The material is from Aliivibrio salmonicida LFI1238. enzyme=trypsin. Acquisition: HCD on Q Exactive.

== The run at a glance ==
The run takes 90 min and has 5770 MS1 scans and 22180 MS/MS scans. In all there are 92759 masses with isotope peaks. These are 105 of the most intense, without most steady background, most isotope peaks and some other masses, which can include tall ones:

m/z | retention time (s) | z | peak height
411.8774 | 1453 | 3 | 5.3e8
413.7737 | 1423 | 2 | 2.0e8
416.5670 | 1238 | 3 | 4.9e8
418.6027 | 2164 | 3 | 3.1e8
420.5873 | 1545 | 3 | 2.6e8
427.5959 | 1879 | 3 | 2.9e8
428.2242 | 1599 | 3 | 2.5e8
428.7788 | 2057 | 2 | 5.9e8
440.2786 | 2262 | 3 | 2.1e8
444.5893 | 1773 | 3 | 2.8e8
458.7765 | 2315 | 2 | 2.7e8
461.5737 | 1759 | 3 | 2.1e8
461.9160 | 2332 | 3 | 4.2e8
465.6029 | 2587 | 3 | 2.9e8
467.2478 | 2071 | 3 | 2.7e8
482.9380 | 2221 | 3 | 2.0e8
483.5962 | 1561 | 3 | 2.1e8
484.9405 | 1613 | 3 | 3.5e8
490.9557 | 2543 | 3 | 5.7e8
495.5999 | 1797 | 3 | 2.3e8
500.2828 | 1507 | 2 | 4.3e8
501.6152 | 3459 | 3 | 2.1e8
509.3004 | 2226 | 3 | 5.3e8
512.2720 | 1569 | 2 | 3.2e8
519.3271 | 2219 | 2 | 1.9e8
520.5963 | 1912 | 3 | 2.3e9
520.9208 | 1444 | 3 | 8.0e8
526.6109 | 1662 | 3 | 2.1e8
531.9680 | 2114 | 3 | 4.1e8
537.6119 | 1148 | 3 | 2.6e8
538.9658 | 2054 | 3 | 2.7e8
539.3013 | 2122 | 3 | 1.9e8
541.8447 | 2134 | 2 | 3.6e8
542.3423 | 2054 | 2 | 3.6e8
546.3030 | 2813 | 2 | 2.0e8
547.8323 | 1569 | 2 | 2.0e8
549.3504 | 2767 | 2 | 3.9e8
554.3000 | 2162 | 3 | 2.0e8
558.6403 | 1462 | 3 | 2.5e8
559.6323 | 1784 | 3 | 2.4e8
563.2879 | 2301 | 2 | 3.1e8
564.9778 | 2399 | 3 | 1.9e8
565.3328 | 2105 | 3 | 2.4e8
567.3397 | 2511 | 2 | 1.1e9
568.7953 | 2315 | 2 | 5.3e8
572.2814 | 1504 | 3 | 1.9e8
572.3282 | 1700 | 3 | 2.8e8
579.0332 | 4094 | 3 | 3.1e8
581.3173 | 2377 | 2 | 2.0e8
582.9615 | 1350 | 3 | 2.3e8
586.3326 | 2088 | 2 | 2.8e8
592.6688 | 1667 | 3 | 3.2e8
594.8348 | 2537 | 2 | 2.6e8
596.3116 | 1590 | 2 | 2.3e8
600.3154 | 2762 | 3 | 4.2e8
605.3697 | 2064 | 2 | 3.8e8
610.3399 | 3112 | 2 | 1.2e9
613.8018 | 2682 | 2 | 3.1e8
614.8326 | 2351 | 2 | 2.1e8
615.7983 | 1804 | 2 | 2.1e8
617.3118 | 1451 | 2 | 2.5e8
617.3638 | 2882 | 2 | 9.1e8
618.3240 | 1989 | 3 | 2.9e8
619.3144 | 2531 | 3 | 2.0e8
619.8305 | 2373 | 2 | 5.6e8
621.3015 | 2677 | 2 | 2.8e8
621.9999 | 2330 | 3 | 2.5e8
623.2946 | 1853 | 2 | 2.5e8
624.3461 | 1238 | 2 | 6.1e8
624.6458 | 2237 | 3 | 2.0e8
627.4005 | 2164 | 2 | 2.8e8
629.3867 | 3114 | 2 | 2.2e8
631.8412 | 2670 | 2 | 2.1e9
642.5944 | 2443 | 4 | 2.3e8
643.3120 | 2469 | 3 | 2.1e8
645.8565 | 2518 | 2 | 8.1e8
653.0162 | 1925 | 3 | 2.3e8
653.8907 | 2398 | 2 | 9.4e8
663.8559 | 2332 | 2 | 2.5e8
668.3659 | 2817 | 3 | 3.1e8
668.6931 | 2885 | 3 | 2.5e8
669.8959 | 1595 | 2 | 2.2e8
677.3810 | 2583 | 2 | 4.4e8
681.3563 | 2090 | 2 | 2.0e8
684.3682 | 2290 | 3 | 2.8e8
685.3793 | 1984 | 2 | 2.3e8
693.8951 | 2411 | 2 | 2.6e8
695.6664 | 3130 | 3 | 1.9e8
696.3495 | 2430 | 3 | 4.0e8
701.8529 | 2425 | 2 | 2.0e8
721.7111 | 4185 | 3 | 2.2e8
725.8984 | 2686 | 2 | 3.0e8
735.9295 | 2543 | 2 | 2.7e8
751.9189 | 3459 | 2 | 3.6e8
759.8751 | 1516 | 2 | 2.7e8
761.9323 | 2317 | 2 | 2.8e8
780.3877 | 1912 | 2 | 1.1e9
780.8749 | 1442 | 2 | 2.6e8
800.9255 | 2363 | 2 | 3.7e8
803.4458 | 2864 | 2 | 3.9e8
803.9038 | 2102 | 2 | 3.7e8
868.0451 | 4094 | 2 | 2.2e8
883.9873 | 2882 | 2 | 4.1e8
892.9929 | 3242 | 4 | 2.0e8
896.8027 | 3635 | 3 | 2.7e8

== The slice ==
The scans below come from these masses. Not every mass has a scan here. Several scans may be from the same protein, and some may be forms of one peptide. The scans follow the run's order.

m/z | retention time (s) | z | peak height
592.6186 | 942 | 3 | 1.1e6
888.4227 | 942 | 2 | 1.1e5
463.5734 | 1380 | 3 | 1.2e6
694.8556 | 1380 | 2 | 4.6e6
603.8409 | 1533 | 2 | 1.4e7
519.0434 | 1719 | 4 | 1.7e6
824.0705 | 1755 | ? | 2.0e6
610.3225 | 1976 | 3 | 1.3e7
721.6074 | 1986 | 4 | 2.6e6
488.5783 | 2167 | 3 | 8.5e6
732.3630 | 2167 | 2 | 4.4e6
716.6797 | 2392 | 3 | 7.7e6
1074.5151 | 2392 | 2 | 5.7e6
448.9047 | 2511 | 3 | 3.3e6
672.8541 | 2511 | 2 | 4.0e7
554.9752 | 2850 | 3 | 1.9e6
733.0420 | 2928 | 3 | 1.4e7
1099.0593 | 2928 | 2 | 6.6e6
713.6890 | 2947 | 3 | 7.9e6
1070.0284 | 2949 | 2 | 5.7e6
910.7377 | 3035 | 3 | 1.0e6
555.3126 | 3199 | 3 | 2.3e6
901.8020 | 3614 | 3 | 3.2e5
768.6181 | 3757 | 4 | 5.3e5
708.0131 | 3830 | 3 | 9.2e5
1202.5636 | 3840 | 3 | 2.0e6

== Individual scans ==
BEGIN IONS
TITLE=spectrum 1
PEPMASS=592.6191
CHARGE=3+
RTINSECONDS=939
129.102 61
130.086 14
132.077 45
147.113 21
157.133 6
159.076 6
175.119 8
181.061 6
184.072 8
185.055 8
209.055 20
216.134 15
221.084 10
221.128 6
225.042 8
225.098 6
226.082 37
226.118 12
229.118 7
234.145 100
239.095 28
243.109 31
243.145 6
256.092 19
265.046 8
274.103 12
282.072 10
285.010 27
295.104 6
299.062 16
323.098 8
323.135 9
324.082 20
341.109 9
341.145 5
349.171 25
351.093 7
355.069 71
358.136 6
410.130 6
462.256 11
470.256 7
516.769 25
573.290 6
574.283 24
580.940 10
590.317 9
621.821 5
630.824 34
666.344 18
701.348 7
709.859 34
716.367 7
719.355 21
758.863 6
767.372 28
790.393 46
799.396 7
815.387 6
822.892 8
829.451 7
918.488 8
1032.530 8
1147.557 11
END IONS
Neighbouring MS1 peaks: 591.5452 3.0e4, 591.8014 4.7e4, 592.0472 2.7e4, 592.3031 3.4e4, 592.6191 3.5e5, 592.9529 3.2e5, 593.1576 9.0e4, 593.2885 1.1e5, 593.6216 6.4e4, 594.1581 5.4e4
Putative IDs: {"NQDSALDNKAEQLDSK": "confident, 99%"}
Peak annotations:
y1	147.113
y2	234.145
y3	349.171
y4	462.256
y5	590.317
y6	719.355
y7	790.393
y8	918.488
y9	1032.530
y9++	516.769
y10	1147.557
y10++	574.283
y11++	630.824
y12++	666.344
y13++	709.859
y14++	767.372
b2	243.109
b3	358.136
y1-H2O	129.102
y1-NH3	130.086
y2-H2O	216.134
y5-NH3	573.290
y6-H2O	701.348
y11-H2O++	621.821
y14-NH3++	758.863
y15-NH3++	822.892
b2-H2O	225.098
b2-NH3	226.082
b3-NH3	341.109
internal SA	159.076
internal LD	229.118
internal NK	243.145
internal DSA-H2O	256.092
internal DSA	274.103

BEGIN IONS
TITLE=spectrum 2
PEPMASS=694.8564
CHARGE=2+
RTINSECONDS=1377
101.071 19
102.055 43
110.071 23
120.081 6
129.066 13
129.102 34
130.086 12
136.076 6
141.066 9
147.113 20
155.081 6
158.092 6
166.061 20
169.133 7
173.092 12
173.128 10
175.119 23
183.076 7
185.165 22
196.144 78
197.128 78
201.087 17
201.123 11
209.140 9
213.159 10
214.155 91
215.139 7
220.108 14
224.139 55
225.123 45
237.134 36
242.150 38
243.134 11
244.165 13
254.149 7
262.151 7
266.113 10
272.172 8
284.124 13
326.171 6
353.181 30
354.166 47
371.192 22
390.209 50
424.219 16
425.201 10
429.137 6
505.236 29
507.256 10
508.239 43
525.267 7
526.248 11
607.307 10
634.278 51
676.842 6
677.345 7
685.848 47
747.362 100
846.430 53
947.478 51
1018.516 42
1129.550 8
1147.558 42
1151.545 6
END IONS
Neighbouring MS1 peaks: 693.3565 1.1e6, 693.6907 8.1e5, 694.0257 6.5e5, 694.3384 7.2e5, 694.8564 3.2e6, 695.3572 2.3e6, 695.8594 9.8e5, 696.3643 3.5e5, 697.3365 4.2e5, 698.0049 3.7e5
Putative IDs: {"QLEATVIEDQSR": "confident, 99%"}
Peak annotations:
y1	175.119
y2	262.151
y3	390.209
y4	505.236
y5	634.278
y6	747.362
y7	846.430
y8	947.478
y9	1018.516
y10	1147.558
b2	242.150
b3	371.192
y1-NH3	158.092
y10-H2O	1129.550
b2-H2O	224.139
b2-NH3	225.123
b3-H2O	353.181
b3-NH3	354.166
b4-H2O	424.219
b4-NH3	425.201
b5-H2O	525.267
b5-NH3	526.248
a1	101.071
a2	214.155
p-H2O++	685.848
internal AT-H2O	155.081
internal AT	173.092
internal TV-CO	173.128
internal EA-H2O	183.076
internal VI-CO	185.165
internal EA	201.087
internal TV	201.123
internal VI	213.159
internal LE-CO	215.139
internal LE	243.134
immonium E	102.055

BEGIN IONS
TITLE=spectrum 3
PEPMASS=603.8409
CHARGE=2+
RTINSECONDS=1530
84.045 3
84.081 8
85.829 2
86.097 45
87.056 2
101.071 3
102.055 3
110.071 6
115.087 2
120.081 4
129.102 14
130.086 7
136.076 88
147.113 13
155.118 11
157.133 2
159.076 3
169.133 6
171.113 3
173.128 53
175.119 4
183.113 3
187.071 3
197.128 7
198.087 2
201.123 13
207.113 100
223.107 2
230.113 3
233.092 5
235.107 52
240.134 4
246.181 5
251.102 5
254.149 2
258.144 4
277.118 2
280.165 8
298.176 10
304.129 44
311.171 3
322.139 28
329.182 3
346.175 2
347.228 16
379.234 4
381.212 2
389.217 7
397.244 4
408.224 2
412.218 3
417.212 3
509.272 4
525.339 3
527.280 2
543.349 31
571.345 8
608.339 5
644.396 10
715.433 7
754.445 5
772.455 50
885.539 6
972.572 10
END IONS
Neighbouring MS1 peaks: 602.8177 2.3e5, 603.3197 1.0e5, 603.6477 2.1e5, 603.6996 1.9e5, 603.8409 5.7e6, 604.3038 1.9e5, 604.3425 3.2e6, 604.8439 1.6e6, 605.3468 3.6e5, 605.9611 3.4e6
Putative IDs: {"AYSIGATPVTVK": "confident, 99%"}
Peak annotations:
y1	147.113
y2	246.181
y3	347.228
y5	543.349
y6	644.396
y7	715.433
y8	772.455
y9	885.539
y10	972.572
b2	235.107
b3	322.139
y1-H2O	129.102
y1-NH3	130.086
y5-H2O	525.339
y8-H2O	754.445
b3-H2O	304.129
b4-H2O	417.212
a2	207.113
internal PV-CO	169.133
internal IG	171.113
internal SI-CO	173.128
internal SI-H2O	183.113
internal PV	197.128
internal SI	201.123
internal YS-CO	223.107
internal GAT	230.113
internal YS-H2O	233.092
internal SIG-H2O	240.134
internal YS	251.102
internal SIG	258.144
internal TPV-H2O	280.165
internal TPV	298.176
internal SIGA	329.182
internal PVTV	397.244
immonium K-NH3	84.081
immonium L/I	86.097
immonium Y	136.076

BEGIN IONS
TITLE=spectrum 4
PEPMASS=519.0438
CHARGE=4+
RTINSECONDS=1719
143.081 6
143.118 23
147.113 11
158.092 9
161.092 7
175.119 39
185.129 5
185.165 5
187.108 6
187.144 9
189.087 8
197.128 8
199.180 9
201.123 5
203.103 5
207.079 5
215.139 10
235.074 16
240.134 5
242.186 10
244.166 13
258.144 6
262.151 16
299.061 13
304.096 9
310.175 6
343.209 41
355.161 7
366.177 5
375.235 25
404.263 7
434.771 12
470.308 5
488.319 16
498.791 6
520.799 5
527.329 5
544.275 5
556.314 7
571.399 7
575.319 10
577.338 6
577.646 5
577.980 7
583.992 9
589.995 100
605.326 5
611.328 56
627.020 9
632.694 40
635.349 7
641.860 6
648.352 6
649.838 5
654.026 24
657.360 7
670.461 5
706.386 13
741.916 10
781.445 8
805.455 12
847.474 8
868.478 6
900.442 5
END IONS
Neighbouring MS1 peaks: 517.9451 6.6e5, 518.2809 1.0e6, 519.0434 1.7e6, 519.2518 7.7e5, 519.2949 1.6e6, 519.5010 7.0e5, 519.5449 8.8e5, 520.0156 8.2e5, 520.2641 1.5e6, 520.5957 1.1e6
Putative IDs: unidentified

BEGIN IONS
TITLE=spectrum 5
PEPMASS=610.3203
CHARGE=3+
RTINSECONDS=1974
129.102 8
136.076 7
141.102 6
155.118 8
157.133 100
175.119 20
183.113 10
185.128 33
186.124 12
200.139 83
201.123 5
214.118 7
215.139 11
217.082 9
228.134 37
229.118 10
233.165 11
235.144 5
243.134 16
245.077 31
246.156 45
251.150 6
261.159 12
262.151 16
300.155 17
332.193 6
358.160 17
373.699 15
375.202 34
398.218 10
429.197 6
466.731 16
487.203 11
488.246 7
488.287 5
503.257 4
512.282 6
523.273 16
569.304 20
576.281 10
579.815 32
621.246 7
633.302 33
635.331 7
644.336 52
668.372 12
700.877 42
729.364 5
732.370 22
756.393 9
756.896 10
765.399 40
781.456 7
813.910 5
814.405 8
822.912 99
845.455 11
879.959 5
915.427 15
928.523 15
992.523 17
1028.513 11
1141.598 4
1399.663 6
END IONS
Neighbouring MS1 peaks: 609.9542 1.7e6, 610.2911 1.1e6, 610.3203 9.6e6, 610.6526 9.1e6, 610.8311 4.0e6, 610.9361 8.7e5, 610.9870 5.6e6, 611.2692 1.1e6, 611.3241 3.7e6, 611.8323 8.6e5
Putative IDs: {"ALDELEILGESRQEAR": "confident, 99%"}
Peak annotations:
y1	175.119
y2	246.156
y3	375.202
y4	503.257
y6++	373.699
y8++	466.731
y9++	523.273
y10++	579.815
y11++	644.336
y12++	700.877
y13++	765.399
y14++	822.912
b2	185.128
b3	300.155
b4	429.197
y6-NH3	729.364
y8-NH3	915.427
y9-NH3	1028.513
y10-NH3	1141.598
y11-H2O++	635.331
y13-H2O++	756.393
y14-H2O++	813.910
y14-NH3++	814.405
a2	157.133
internal LD-CO	201.123
internal EL-CO	215.139
internal ES	217.082
internal LD	229.118
internal EL	243.134
internal DE	245.077
internal LDE	358.160
internal DELE	487.203
y13-H2O++ 13C	756.896

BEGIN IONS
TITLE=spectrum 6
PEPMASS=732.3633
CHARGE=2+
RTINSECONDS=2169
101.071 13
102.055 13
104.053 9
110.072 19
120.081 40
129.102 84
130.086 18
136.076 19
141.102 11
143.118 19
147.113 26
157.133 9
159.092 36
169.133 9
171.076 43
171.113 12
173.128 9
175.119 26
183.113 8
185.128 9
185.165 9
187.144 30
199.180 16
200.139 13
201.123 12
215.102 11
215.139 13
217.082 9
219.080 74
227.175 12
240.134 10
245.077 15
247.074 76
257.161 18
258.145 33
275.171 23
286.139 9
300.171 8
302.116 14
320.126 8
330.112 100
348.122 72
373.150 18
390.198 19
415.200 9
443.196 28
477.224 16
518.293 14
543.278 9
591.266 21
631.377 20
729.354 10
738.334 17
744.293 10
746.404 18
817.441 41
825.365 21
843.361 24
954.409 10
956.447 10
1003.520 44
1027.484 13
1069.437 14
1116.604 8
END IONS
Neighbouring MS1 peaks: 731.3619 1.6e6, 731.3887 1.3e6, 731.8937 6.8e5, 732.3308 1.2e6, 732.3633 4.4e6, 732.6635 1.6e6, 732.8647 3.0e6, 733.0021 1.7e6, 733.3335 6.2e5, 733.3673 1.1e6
Putative IDs: {"DMTLWADLKDQK": "confident, 99%"}
Peak annotations:
y1	147.113
y2	275.171
y3	390.198
y4	518.293
y5	631.377
y6	746.404
y7	817.441
y8	1003.520
y9	1116.604
b2	247.074
b3	348.122
y1-H2O	129.102
y1-NH3	130.086
y2-H2O	257.161
y2-NH3	258.145
b3-H2O	330.112
b4-H2O	443.196
a2	219.080
a3	320.126
internal TL-CO	187.144
internal TL	215.139
internal LW	300.171
internal WAD	373.150
immonium Q	101.071
immonium M	104.053
immonium W	159.092

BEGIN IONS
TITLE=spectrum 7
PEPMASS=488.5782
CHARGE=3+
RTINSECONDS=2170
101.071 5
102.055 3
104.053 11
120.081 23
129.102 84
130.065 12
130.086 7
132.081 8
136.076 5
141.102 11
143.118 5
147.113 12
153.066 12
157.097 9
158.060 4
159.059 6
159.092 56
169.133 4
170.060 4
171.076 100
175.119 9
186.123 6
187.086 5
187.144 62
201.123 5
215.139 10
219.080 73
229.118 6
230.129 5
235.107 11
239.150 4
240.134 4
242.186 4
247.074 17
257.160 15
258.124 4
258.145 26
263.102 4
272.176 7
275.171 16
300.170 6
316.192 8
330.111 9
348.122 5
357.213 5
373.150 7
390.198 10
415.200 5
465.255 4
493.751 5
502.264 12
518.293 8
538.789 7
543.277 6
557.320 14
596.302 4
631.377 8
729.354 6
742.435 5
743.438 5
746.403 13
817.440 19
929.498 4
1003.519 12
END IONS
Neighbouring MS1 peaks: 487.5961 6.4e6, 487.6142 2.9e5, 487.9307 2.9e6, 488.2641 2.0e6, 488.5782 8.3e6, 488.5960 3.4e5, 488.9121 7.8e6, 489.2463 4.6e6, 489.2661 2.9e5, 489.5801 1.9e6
Same neutral mass as scan 6, at another charge and at about the same time. Recurring here: scan 6's y1, y2, y3, y4, y5, y6, y7 and y8.
Putative IDs: {"DMTLWADLKDQK": "confident, 99%"}
Peak annotations:
y1	147.113
y2	275.171
y3	390.198
y4	518.293
y5	631.377
y5++	316.192
y6	746.403
y7	817.440
y8	1003.519
y8++	502.264
b2	247.074
b3	348.122
y1-H2O	129.102
y1-NH3	130.086
y2-H2O	257.160
y2-NH3	258.145
y8-NH3++	493.751
b3-H2O	330.111
a2	219.080
internal DLK	357.213
internal WAD	373.150
immonium Q	101.071
immonium M	104.053
immonium W	159.092

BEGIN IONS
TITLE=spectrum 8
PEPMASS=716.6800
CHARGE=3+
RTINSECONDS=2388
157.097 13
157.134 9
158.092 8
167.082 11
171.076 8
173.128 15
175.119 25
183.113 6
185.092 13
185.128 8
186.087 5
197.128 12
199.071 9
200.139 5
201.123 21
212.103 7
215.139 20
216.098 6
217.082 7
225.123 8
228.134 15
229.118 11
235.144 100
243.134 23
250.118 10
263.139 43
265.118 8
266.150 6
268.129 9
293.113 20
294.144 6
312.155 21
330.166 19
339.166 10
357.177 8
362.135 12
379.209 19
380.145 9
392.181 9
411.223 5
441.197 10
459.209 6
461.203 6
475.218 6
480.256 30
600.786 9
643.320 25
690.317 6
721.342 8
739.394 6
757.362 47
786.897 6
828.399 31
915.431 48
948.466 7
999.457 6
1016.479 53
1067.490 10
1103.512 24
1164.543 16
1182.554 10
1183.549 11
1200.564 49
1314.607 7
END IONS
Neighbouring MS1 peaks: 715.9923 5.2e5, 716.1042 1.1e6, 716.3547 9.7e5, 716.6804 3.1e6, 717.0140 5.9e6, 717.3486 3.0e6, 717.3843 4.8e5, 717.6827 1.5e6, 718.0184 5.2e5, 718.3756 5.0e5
Putative IDs: {"VYESLELNPSTSANYTGFR": "confident, 99%"}
Peak annotations:
y1	175.119
y3	379.209
y4	480.256
y5	643.320
y6	757.362
y7	828.399
y8	915.431
y9	1016.479
y10	1103.512
y11	1200.564
y11++	600.786
y12	1314.607
b2	263.139
b3	392.181
b6	721.342
b8	948.466
y1-NH3	158.092
y9-NH3	999.457
y11-H2O	1182.554
b4-H2O	461.203
a2	235.144
internal PS-CO	157.097
internal PS-H2O	167.082
internal SL-CO	173.128
internal SL-H2O	183.113
internal PS	185.092
internal AN	186.087
internal ES-H2O	199.071
internal LN-CO	200.139
internal SL	201.123
internal NP	212.103
internal LE-CO	215.139
internal ES	217.082
internal LE-H2O	225.123
internal LN	228.134
internal LE	243.134
internal YT	265.118
internal YE	293.113
internal ESL-H2O	312.155
internal ESL	330.166
internal ELN-H2O	339.166
internal ELN	357.177
internal YES-H2O	362.135
internal YES	380.145
internal ESLE	459.209
y11-H2O 13C	1183.549

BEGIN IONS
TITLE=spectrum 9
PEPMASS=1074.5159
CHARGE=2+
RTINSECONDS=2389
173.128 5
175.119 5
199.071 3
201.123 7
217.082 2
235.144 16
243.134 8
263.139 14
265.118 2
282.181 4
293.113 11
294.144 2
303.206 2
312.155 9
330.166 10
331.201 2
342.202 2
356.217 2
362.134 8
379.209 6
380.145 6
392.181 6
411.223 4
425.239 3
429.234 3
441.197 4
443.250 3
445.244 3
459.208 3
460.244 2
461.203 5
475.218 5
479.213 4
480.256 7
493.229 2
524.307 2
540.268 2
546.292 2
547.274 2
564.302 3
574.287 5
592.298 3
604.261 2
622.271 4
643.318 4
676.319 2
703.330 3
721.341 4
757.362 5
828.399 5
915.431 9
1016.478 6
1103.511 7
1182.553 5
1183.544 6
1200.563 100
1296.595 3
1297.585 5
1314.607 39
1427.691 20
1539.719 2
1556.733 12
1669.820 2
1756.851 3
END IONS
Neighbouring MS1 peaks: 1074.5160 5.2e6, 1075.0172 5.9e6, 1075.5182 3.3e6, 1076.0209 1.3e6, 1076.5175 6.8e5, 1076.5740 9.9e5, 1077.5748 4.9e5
Same neutral mass as scan 8, in a different charge state and at about the same time. The peaks in common include that scan's y5, y6, y7, y8, y9, y10, y11 and y12.
Putative IDs: {"VYESLELNPSTSANYTGFR": "confident, 99%"}
Peak annotations:
y1	175.119
y3	379.209
y4	480.256
y5	643.318
y6	757.362
y7	828.399
y8	915.431
y9	1016.478
y10	1103.511
y11	1200.563
y12	1314.607
y13	1427.691
y14	1556.733
y15	1669.820
y16	1756.851
b2	263.139
b3	392.181
b4	479.213
b5	592.298
b6	721.341
y11-H2O	1182.553
y11-NH3	1183.544
y12-H2O	1296.595
y12-NH3	1297.585
y14-NH3	1539.719
b4-H2O	461.203
b5-H2O	574.287
b6-H2O	703.330
a2	235.144
a5	564.302
internal SL-CO	173.128
internal ES-H2O	199.071
internal SL	201.123
internal ES	217.082
internal LE	243.134
internal YT	265.118
internal YE	293.113
internal ESL-H2O	312.155
internal ESL	330.166
internal LEL	356.217
internal YES-H2O	362.134
internal YES	380.145
internal SLEL	443.250
internal ESLE	459.208
internal YESL	493.229

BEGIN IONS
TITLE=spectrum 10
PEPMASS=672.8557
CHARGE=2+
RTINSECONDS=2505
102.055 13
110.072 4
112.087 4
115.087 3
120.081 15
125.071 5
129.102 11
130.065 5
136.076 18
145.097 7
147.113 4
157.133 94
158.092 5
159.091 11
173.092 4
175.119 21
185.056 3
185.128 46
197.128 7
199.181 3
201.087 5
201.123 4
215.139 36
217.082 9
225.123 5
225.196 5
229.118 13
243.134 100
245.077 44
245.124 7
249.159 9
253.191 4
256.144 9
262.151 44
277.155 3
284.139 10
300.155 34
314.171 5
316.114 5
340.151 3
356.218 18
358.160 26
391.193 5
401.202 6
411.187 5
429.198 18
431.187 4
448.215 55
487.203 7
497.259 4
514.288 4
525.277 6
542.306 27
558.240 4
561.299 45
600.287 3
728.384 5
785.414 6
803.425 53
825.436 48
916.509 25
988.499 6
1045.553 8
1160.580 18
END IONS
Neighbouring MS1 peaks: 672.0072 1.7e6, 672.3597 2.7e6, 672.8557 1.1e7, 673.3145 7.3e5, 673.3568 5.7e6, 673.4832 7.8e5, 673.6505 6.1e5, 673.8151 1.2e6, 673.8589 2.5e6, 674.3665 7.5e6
Against scan 5, this peptide measures about 484.24 Da lighter. Recurring here: scan 5's b2, b3, b4 and y1.
Putative IDs: {"ALDELEILGESR": "confident, 99%"}
Peak annotations:
y1	175.119
y2	262.151
y3	391.193
y4	448.215
y5	561.299
y7	803.425
y8	916.509
y9	1045.553
y10	1160.580
b2	185.128
b3	300.155
b4	429.198
y1-NH3	158.092
y2-NH3	245.124
y4-NH3	431.187
y7-H2O	785.414
b4-H2O	411.187
a2	157.133
a4	401.202
internal LD-CO	201.123
internal EL-CO	215.139
internal ES	217.082
internal EL-H2O	225.123
internal LD	229.118
internal EL	243.134
internal DE	245.077
internal LDE-H2O	340.151
internal LEI	356.218
internal LDE	358.160
internal DELE	487.203
immonium E	102.055
immonium R-NH3	112.087

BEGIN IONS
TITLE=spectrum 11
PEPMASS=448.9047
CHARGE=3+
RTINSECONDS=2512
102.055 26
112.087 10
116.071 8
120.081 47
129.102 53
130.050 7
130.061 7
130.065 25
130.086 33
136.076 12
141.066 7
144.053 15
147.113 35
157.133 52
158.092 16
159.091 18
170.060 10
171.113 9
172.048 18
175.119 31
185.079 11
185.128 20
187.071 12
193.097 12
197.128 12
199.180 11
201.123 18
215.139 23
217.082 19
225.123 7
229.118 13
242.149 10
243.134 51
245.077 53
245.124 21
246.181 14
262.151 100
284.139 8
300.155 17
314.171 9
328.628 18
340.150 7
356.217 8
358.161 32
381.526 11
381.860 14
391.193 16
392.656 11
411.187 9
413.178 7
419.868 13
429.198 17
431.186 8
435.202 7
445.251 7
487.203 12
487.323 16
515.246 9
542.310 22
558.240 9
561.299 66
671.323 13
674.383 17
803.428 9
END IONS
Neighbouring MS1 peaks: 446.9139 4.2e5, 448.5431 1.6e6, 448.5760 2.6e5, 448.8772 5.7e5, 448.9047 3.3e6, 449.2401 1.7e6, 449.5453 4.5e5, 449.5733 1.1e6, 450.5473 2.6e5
The same neutral mass as scan 10, in a different charge state and at about the same time. Shared peaks include scan 10's b2, b3, b4, y1, y2, y3, y5 and y7.
Putative IDs: {"ALDELEILGESR": "confident, 99%"}
Peak annotations:
y1	175.119
y2	262.151
y3	391.193
y5	561.299
y6	674.383
y7	803.428
b2	185.128
b3	300.155
b4	429.198
b6	671.323
y1-NH3	158.092
y2-NH3	245.124
y4-NH3	431.186
b4-H2O	411.187
a2	157.133
internal LDE-H2O	340.150
internal LEI	356.217
internal LDE	358.161
internal DELE	487.203
immonium E	102.055
immonium R-NH3	112.087

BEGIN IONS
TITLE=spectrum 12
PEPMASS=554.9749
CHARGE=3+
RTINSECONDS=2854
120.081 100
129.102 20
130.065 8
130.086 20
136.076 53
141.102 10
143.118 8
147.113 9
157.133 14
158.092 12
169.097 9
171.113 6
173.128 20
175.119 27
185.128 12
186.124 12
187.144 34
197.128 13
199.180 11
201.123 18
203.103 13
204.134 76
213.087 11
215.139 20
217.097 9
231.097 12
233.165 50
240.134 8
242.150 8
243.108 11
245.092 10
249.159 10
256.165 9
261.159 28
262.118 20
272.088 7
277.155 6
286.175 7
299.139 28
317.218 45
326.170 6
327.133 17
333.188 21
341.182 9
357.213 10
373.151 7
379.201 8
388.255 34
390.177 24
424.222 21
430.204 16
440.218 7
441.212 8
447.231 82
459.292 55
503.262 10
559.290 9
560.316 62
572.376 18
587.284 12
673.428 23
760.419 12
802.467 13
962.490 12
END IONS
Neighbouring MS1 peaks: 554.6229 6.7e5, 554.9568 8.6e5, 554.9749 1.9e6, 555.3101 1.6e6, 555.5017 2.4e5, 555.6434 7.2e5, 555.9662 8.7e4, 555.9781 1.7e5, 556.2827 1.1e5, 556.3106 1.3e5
Putative IDs: none found

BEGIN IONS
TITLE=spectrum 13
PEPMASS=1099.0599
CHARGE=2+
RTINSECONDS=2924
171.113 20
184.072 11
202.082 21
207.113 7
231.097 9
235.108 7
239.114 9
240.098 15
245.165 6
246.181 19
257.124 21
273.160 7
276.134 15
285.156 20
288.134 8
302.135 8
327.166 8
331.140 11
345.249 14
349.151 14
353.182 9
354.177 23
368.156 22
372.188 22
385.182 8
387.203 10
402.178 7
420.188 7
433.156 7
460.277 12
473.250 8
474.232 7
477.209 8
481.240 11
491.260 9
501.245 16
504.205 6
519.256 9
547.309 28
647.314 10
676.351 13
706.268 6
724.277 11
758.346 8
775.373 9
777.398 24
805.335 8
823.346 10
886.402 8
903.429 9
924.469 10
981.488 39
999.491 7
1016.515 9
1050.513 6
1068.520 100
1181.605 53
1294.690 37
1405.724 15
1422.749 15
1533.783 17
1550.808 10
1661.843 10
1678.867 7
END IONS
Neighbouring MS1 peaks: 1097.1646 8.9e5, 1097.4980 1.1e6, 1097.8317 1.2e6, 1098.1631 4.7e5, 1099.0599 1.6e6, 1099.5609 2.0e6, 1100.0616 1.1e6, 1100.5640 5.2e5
Putative IDs: {"AVNSFQQQLISGFTESDVVK": "confident, 99%"}
Peak annotations:
y2	246.181
y3	345.249
y4	460.277
y5	547.309
y6	676.351
y7	777.398
y8	924.469
y9	981.488
y10	1068.520
y11	1181.605
y12	1294.690
y13	1422.749
y14	1550.808
y15	1678.867
b2	171.113
b3	285.156
b4	372.188
b5	519.256
b6	647.314
b7	775.373
b8	903.429
b9	1016.515
y10-H2O	1050.513
y13-NH3	1405.724
y14-NH3	1533.783
y15-NH3	1661.843
b4-H2O	354.177
b5-H2O	501.245
b7-NH3	758.346
b8-NH3	886.402
b9-NH3	999.491
a5	491.260
internal NS-H2O	184.072
internal NS	202.082
internal SF-CO	207.113
internal TE	231.097
internal SF	235.108
internal QQ	257.124
internal FQ	276.134
internal SDV	302.135
internal NSF-H2O	331.140
internal NSF	349.151
internal QQQ	385.182
internal TESD	433.156
internal NSFQ	477.209

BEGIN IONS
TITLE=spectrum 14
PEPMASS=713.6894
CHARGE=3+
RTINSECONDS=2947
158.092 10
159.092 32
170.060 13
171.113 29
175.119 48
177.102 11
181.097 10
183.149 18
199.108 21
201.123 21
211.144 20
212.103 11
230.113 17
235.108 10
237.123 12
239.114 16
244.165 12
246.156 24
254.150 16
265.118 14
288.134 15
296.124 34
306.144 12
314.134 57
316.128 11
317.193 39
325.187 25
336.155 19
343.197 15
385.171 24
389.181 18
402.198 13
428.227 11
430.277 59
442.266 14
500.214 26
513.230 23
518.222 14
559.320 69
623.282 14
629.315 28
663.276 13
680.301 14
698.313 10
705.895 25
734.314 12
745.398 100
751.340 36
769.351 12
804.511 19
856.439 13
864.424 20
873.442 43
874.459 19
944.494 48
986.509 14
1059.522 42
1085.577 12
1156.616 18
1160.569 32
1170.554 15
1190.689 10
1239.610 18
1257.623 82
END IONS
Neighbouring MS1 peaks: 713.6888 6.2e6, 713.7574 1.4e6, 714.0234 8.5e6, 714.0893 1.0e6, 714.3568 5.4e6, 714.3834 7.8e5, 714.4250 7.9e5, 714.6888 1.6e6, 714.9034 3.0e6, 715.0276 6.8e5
Putative IDs: {"QTGFTYALPTDAQWEIAAR": "confident, 99%"}
Peak annotations:
y1	175.119
y2	246.156
y3	317.193
y4	430.277
y5	559.320
y6	745.398
y8	944.494
y9	1059.522
y10	1160.569
y11	1257.623
y11++	629.315
b2	230.113
b6	698.313
b7	769.351
y1-NH3	158.092
y7-NH3	856.439
y7-H2O++	428.227
y11-H2O	1239.610
b2-H2O	212.103
b5-NH3	518.222
b6-H2O	680.301
b7-H2O	751.340
b8-H2O	864.424
internal PT-CO	171.113
internal PT-H2O	181.097
internal LP-CO	183.149
internal PT	199.108
internal LP	211.144
internal YA	235.108
internal TY-CO	237.123
internal TY	265.118
internal WE-CO	288.134
internal PTD-H2O	296.124
internal TGF	306.144
internal PTD	314.134
internal WE	316.128
internal TYA	336.155
internal PTDA	385.171
internal PTDAQ	513.230
immonium W	159.092

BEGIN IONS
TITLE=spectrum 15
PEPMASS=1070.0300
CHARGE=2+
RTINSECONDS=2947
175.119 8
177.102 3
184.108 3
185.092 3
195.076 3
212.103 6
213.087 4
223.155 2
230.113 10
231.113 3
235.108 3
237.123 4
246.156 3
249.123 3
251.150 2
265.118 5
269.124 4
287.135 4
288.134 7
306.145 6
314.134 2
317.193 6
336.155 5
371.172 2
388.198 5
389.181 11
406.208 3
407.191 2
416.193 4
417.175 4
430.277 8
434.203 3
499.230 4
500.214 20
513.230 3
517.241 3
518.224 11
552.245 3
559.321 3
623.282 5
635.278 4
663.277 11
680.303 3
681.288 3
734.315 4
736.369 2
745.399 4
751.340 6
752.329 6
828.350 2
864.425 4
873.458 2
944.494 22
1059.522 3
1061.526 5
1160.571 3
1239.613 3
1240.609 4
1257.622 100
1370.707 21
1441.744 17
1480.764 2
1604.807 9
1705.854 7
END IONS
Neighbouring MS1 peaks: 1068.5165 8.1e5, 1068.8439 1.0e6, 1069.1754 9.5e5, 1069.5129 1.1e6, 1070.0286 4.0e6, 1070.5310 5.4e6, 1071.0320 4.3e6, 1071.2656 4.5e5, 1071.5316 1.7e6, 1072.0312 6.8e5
The same neutral mass as scan 14, in a different charge state and at about the same time. The peaks in common include scan 14's y3, y4, y5, y6, y8, y9, y10 and y11.
Putative IDs: {"QTGFTYALPTDAQWEIAAR": "confident, 99%"}
Peak annotations:
y1	175.119
y2	246.156
y3	317.193
y4	430.277
y5	559.321
y6	745.399
y7	873.458
y8	944.494
y9	1059.522
y10	1160.571
y11	1257.622
y12	1370.707
y13	1441.744
y14	1604.807
y15	1705.854
b2	230.113
b3	287.135
b4	434.203
y11-H2O	1239.613
b2-H2O	212.103
b2-NH3	213.087
b3-H2O	269.124
b4-H2O	416.193
b4-NH3	417.175
b5-H2O	517.241
b5-NH3	518.224
b6-H2O	680.303
b6-NH3	681.288
b7-H2O	751.340
b7-NH3	752.329
b8-H2O	864.425
a4	406.208
internal FT-H2O	231.113
internal YA	235.108
internal TY-CO	237.123
internal FT	249.123
internal TY	265.118
internal TGF-H2O	288.134
internal TGF	306.145
internal PTD	314.134
internal TYA	336.155
internal TGFT	407.191
internal PTDAQ	513.230
y11-H2O 13C	1240.609

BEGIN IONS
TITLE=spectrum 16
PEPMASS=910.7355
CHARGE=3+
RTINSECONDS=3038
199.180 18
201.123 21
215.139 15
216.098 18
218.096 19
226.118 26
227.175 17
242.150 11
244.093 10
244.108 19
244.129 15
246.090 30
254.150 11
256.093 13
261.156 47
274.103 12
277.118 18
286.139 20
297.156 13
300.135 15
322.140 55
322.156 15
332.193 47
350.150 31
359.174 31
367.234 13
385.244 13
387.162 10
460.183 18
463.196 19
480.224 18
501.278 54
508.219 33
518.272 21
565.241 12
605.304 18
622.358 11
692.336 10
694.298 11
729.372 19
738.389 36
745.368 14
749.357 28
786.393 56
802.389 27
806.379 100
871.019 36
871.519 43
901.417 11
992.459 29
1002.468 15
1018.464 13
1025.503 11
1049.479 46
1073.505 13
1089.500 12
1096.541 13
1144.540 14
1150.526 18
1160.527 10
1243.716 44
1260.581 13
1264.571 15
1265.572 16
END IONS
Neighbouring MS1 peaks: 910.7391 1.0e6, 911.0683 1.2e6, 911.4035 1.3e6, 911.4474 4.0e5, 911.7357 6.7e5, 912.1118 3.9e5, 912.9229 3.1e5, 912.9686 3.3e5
Putative IDs: {"SAYWWGTDIGSGNANTGWGGSSWANK": "confident, 99%"}
Peak annotations:
y2	261.156
y3	332.193
y4	518.272
y5	605.304
y6	692.336
y7	749.357
y8	806.379
y9	992.459
y10	1049.479
y11	1150.526
y12	1264.571
b3	322.140
b4	508.219
b5	694.298
y2-NH3	244.129
a4	480.224
internal GTD-H2O	256.093
internal GTD	274.103
internal DIG	286.139
internal WGTD	460.183
y12 13C	1265.572

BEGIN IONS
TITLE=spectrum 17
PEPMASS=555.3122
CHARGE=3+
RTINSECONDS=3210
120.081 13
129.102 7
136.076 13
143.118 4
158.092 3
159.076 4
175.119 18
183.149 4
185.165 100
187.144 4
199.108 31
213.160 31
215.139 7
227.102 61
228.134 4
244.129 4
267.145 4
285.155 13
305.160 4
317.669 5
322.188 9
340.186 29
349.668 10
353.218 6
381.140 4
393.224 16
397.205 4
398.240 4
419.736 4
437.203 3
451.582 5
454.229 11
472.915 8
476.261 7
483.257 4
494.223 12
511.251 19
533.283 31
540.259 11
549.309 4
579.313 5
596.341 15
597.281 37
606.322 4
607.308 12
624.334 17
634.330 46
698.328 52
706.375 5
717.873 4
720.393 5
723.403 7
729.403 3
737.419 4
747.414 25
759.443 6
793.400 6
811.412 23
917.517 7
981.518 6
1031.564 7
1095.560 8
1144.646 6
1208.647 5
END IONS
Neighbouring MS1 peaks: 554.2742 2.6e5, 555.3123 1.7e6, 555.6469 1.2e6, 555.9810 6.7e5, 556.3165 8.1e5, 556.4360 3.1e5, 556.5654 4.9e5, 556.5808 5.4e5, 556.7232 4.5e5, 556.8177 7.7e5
Putative IDs: unidentified

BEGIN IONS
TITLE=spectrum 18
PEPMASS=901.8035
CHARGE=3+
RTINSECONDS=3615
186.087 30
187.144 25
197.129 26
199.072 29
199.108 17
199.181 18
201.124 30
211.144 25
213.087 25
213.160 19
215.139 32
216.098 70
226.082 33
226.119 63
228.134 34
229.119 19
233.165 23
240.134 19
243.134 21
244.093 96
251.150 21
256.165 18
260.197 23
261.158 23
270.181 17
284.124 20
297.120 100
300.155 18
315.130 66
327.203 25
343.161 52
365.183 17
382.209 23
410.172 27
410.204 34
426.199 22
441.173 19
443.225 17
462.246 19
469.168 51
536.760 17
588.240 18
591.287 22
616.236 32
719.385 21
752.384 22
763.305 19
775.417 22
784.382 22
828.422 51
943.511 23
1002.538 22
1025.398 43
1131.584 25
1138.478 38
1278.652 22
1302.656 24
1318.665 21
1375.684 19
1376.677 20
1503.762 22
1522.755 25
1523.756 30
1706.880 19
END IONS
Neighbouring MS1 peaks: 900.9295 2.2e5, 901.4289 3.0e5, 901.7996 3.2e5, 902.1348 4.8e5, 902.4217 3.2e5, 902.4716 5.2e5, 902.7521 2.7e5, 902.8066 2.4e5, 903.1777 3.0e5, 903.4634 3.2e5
Putative IDs: {"NEVTGANVLVAIFSEQESHAAYLLK": "fairly confident, 90%"}
Peak annotations:
y2	260.197
y3++	187.144
y12	1375.684
y13	1522.755
y15	1706.880
b2	244.093
b3	343.161
b2-H2O	226.082
b4-H2O	426.199
a2	216.098
internal NVL	327.203
y12 13C	1376.677
y13 13C	1523.756

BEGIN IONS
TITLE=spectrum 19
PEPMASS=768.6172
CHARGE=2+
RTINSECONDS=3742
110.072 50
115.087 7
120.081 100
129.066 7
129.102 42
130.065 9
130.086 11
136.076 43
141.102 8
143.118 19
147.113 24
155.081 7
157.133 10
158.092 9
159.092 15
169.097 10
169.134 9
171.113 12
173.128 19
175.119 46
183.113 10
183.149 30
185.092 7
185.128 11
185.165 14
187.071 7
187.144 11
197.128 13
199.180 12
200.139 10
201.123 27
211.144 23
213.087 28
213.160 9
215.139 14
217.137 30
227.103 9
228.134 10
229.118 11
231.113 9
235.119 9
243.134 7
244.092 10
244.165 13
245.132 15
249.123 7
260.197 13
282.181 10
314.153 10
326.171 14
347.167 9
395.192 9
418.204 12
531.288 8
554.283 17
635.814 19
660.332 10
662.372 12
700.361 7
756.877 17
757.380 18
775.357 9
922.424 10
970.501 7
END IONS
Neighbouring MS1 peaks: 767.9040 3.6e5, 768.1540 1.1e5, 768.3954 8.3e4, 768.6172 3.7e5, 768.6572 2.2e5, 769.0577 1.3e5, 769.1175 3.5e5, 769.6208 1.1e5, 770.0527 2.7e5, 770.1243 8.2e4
Putative IDs: unassigned
Part of the spectrum fits: HPERPYVLDYIELM(+15.99)FTEFDELAGDR (4+), giving y1 175.119, b2 235.119, y3 347.167, y4 418.204, y5 531.288, y6 660.332, y7 775.357, y8 922.424

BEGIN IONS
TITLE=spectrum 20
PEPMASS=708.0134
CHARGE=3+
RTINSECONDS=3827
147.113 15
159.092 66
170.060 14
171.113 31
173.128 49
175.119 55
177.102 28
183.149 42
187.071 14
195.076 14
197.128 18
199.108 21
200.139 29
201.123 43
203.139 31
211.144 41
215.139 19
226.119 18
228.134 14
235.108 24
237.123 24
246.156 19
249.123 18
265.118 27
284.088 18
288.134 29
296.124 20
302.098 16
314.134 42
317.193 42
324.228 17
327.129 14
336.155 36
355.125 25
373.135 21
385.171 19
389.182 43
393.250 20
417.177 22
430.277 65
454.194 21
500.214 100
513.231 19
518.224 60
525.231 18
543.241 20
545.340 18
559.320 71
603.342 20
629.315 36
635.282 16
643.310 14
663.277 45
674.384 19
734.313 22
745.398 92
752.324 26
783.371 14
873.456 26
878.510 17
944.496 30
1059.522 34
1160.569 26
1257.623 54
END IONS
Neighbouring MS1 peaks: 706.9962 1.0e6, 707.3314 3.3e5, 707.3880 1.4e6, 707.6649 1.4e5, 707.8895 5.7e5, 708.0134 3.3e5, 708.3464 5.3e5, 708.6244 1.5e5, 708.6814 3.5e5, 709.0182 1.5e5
Compared with scan 15, this peptide measures about 17.03 Da lighter. The peaks in common include scan 15's y4, y5, y6, y7, y8, y9, y10 and y11. Moved by the same mass: that scan's b4 to 417.177.
Putative IDs: {"(-17.03)-QTGFTYALPTDAQWEIAAR": "confident, 99%"}
Peak annotations:
y1	175.119
y2	246.156
y3	317.193
y4	430.277
y5	559.320
y6	745.398
y7	873.456
y8	944.496
y9	1059.522
y10	1160.569
y11	1257.623
y11++	629.315
b4	417.177
b5	518.224
b7	752.324
b2-H2O	195.076
b5-H2O	500.214
b6-H2O	663.277
b7-H2O	734.313
a4	389.182
internal PT-CO	171.113
internal LP-CO	183.149
internal DA	187.071
internal PT	199.108
internal LP	211.144
internal YA	235.108
internal TY-CO	237.123
internal FT	249.123
internal TY	265.118
internal PTD-H2O	296.124
internal PTD	314.134
internal TYA	336.155
internal PTDA	385.171
internal PTDAQ	513.231
immonium W	159.092

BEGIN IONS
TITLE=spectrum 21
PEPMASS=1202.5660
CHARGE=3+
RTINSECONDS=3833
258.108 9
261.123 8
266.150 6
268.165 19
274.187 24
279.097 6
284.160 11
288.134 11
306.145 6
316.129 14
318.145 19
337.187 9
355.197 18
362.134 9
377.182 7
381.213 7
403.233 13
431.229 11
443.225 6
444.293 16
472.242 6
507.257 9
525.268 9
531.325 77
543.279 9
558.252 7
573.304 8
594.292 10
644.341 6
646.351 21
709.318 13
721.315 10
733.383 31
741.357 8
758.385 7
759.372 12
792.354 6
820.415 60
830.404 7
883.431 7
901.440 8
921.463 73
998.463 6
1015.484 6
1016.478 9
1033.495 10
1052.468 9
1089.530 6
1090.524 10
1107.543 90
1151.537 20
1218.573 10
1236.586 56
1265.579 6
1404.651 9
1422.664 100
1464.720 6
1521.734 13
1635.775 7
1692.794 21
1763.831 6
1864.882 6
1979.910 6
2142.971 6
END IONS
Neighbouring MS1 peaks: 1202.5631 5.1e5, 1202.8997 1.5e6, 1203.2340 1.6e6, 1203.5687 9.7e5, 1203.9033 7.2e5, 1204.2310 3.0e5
Putative IDs: {"STSPVASFAANPYGIYDTAGNVWEWTSSDSGIVR": "confident, 99%"}
Peak annotations:
y2	274.187
y4	444.293
y5	531.325
y6	646.351
y7	733.383
y8	820.415
y9	921.463
y10	1107.543
y11	1236.586
y12	1422.664
y13	1521.734
y14	1635.775
y15	1692.794
y16	1763.831
y17	1864.882
y18	1979.910
y19	2142.971
b5	472.242
b6	543.279
b11	1033.495
y10-H2O	1089.530
y10-NH3	1090.524
y11-H2O	1218.573
y12-H2O	1404.651
b3-H2O	258.108
b6-H2O	525.268
b8-H2O	759.372
b9-H2O	830.404
b10-H2O	901.440
b11-H2O	1015.484
internal PY	261.123
internal SPV-H2O	266.150
internal PVA	268.165
internal YD	279.097
internal SPV	284.160
internal WT	288.134
internal ASF	306.145
internal WE	316.129
internal PYG	318.145
internal SPVA	355.197
internal ASFA	377.182
internal PYGI	431.229
internal PVASFA	573.304
internal PYGIY	594.292
internal PYGIYD	709.318

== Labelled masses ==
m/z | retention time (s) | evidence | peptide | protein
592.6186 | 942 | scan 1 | NQDSALDNKAEQLDSK | Exported protein (B6ES89)
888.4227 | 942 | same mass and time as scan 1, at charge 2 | NQDSALDNKAEQLDSK | Exported protein (B6ES89)
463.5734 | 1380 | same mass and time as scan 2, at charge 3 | QLEATVIEDQSR | Exported protein (B6ES89)
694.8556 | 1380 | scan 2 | QLEATVIEDQSR | Exported protein (B6ES89)
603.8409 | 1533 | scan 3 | AYSIGATPVTVK | Exported protein (B6ES89)
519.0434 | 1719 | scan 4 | not assigned | -
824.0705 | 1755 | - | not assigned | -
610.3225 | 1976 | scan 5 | ALDELEILGESRQEAR | Exported protein (B6ES89)
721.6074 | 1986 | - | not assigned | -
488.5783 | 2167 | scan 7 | DMTLWADLKDQK | Exported protein (B6ES89)
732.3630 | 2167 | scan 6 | DMTLWADLKDQK | Exported protein (B6ES89)
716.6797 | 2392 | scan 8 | VYESLELNPSTSANYTGFR | Exported protein (B6ES89)
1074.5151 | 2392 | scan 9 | VYESLELNPSTSANYTGFR | Exported protein (B6ES89)
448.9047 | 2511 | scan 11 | ALDELEILGESR | Exported protein (B6ES89)
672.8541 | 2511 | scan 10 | ALDELEILGESR | Exported protein (B6ES89)
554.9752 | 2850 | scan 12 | not assigned | -
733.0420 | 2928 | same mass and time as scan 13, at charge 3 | AVNSFQQQLISGFTESDVVK | Exported protein (B6ES89)
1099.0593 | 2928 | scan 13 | AVNSFQQQLISGFTESDVVK | Exported protein (B6ES89)
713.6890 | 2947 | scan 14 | QTGFTYALPTDAQWEIAAR | Exported protein (B6ES89)
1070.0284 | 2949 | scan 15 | QTGFTYALPTDAQWEIAAR | Exported protein (B6ES89)
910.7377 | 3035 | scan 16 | SAYWWGTDIGSGNANTGWGGSSWANK | Exported protein (B6ES89)
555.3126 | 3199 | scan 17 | not assigned | -
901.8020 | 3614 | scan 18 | NEVTGANVLVAIFSEQESHAAYLLK | clpA
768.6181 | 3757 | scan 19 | not assigned | -
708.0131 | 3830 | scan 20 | (-17.03)-QTGFTYALPTDAQWEIAAR | Exported protein (B6ES89)
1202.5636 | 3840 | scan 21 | STSPVASFAANPYGIYDTAGNVWEWTSSDSGIVR | Exported protein (B6ES89)

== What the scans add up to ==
- Scans 1, 2, 3, 5, 6, 7, 8, 9, 10, 11, 13, 14, 15, 16, 20 and 21: 11 peptides of Exported protein (VSAL_II0821, B6ES89). These scans cover residues 63-74, 80-95, 163-178, 221-240, 371-382, 427-438, 506-524, 529-588 and 601-619 of its 624 residues.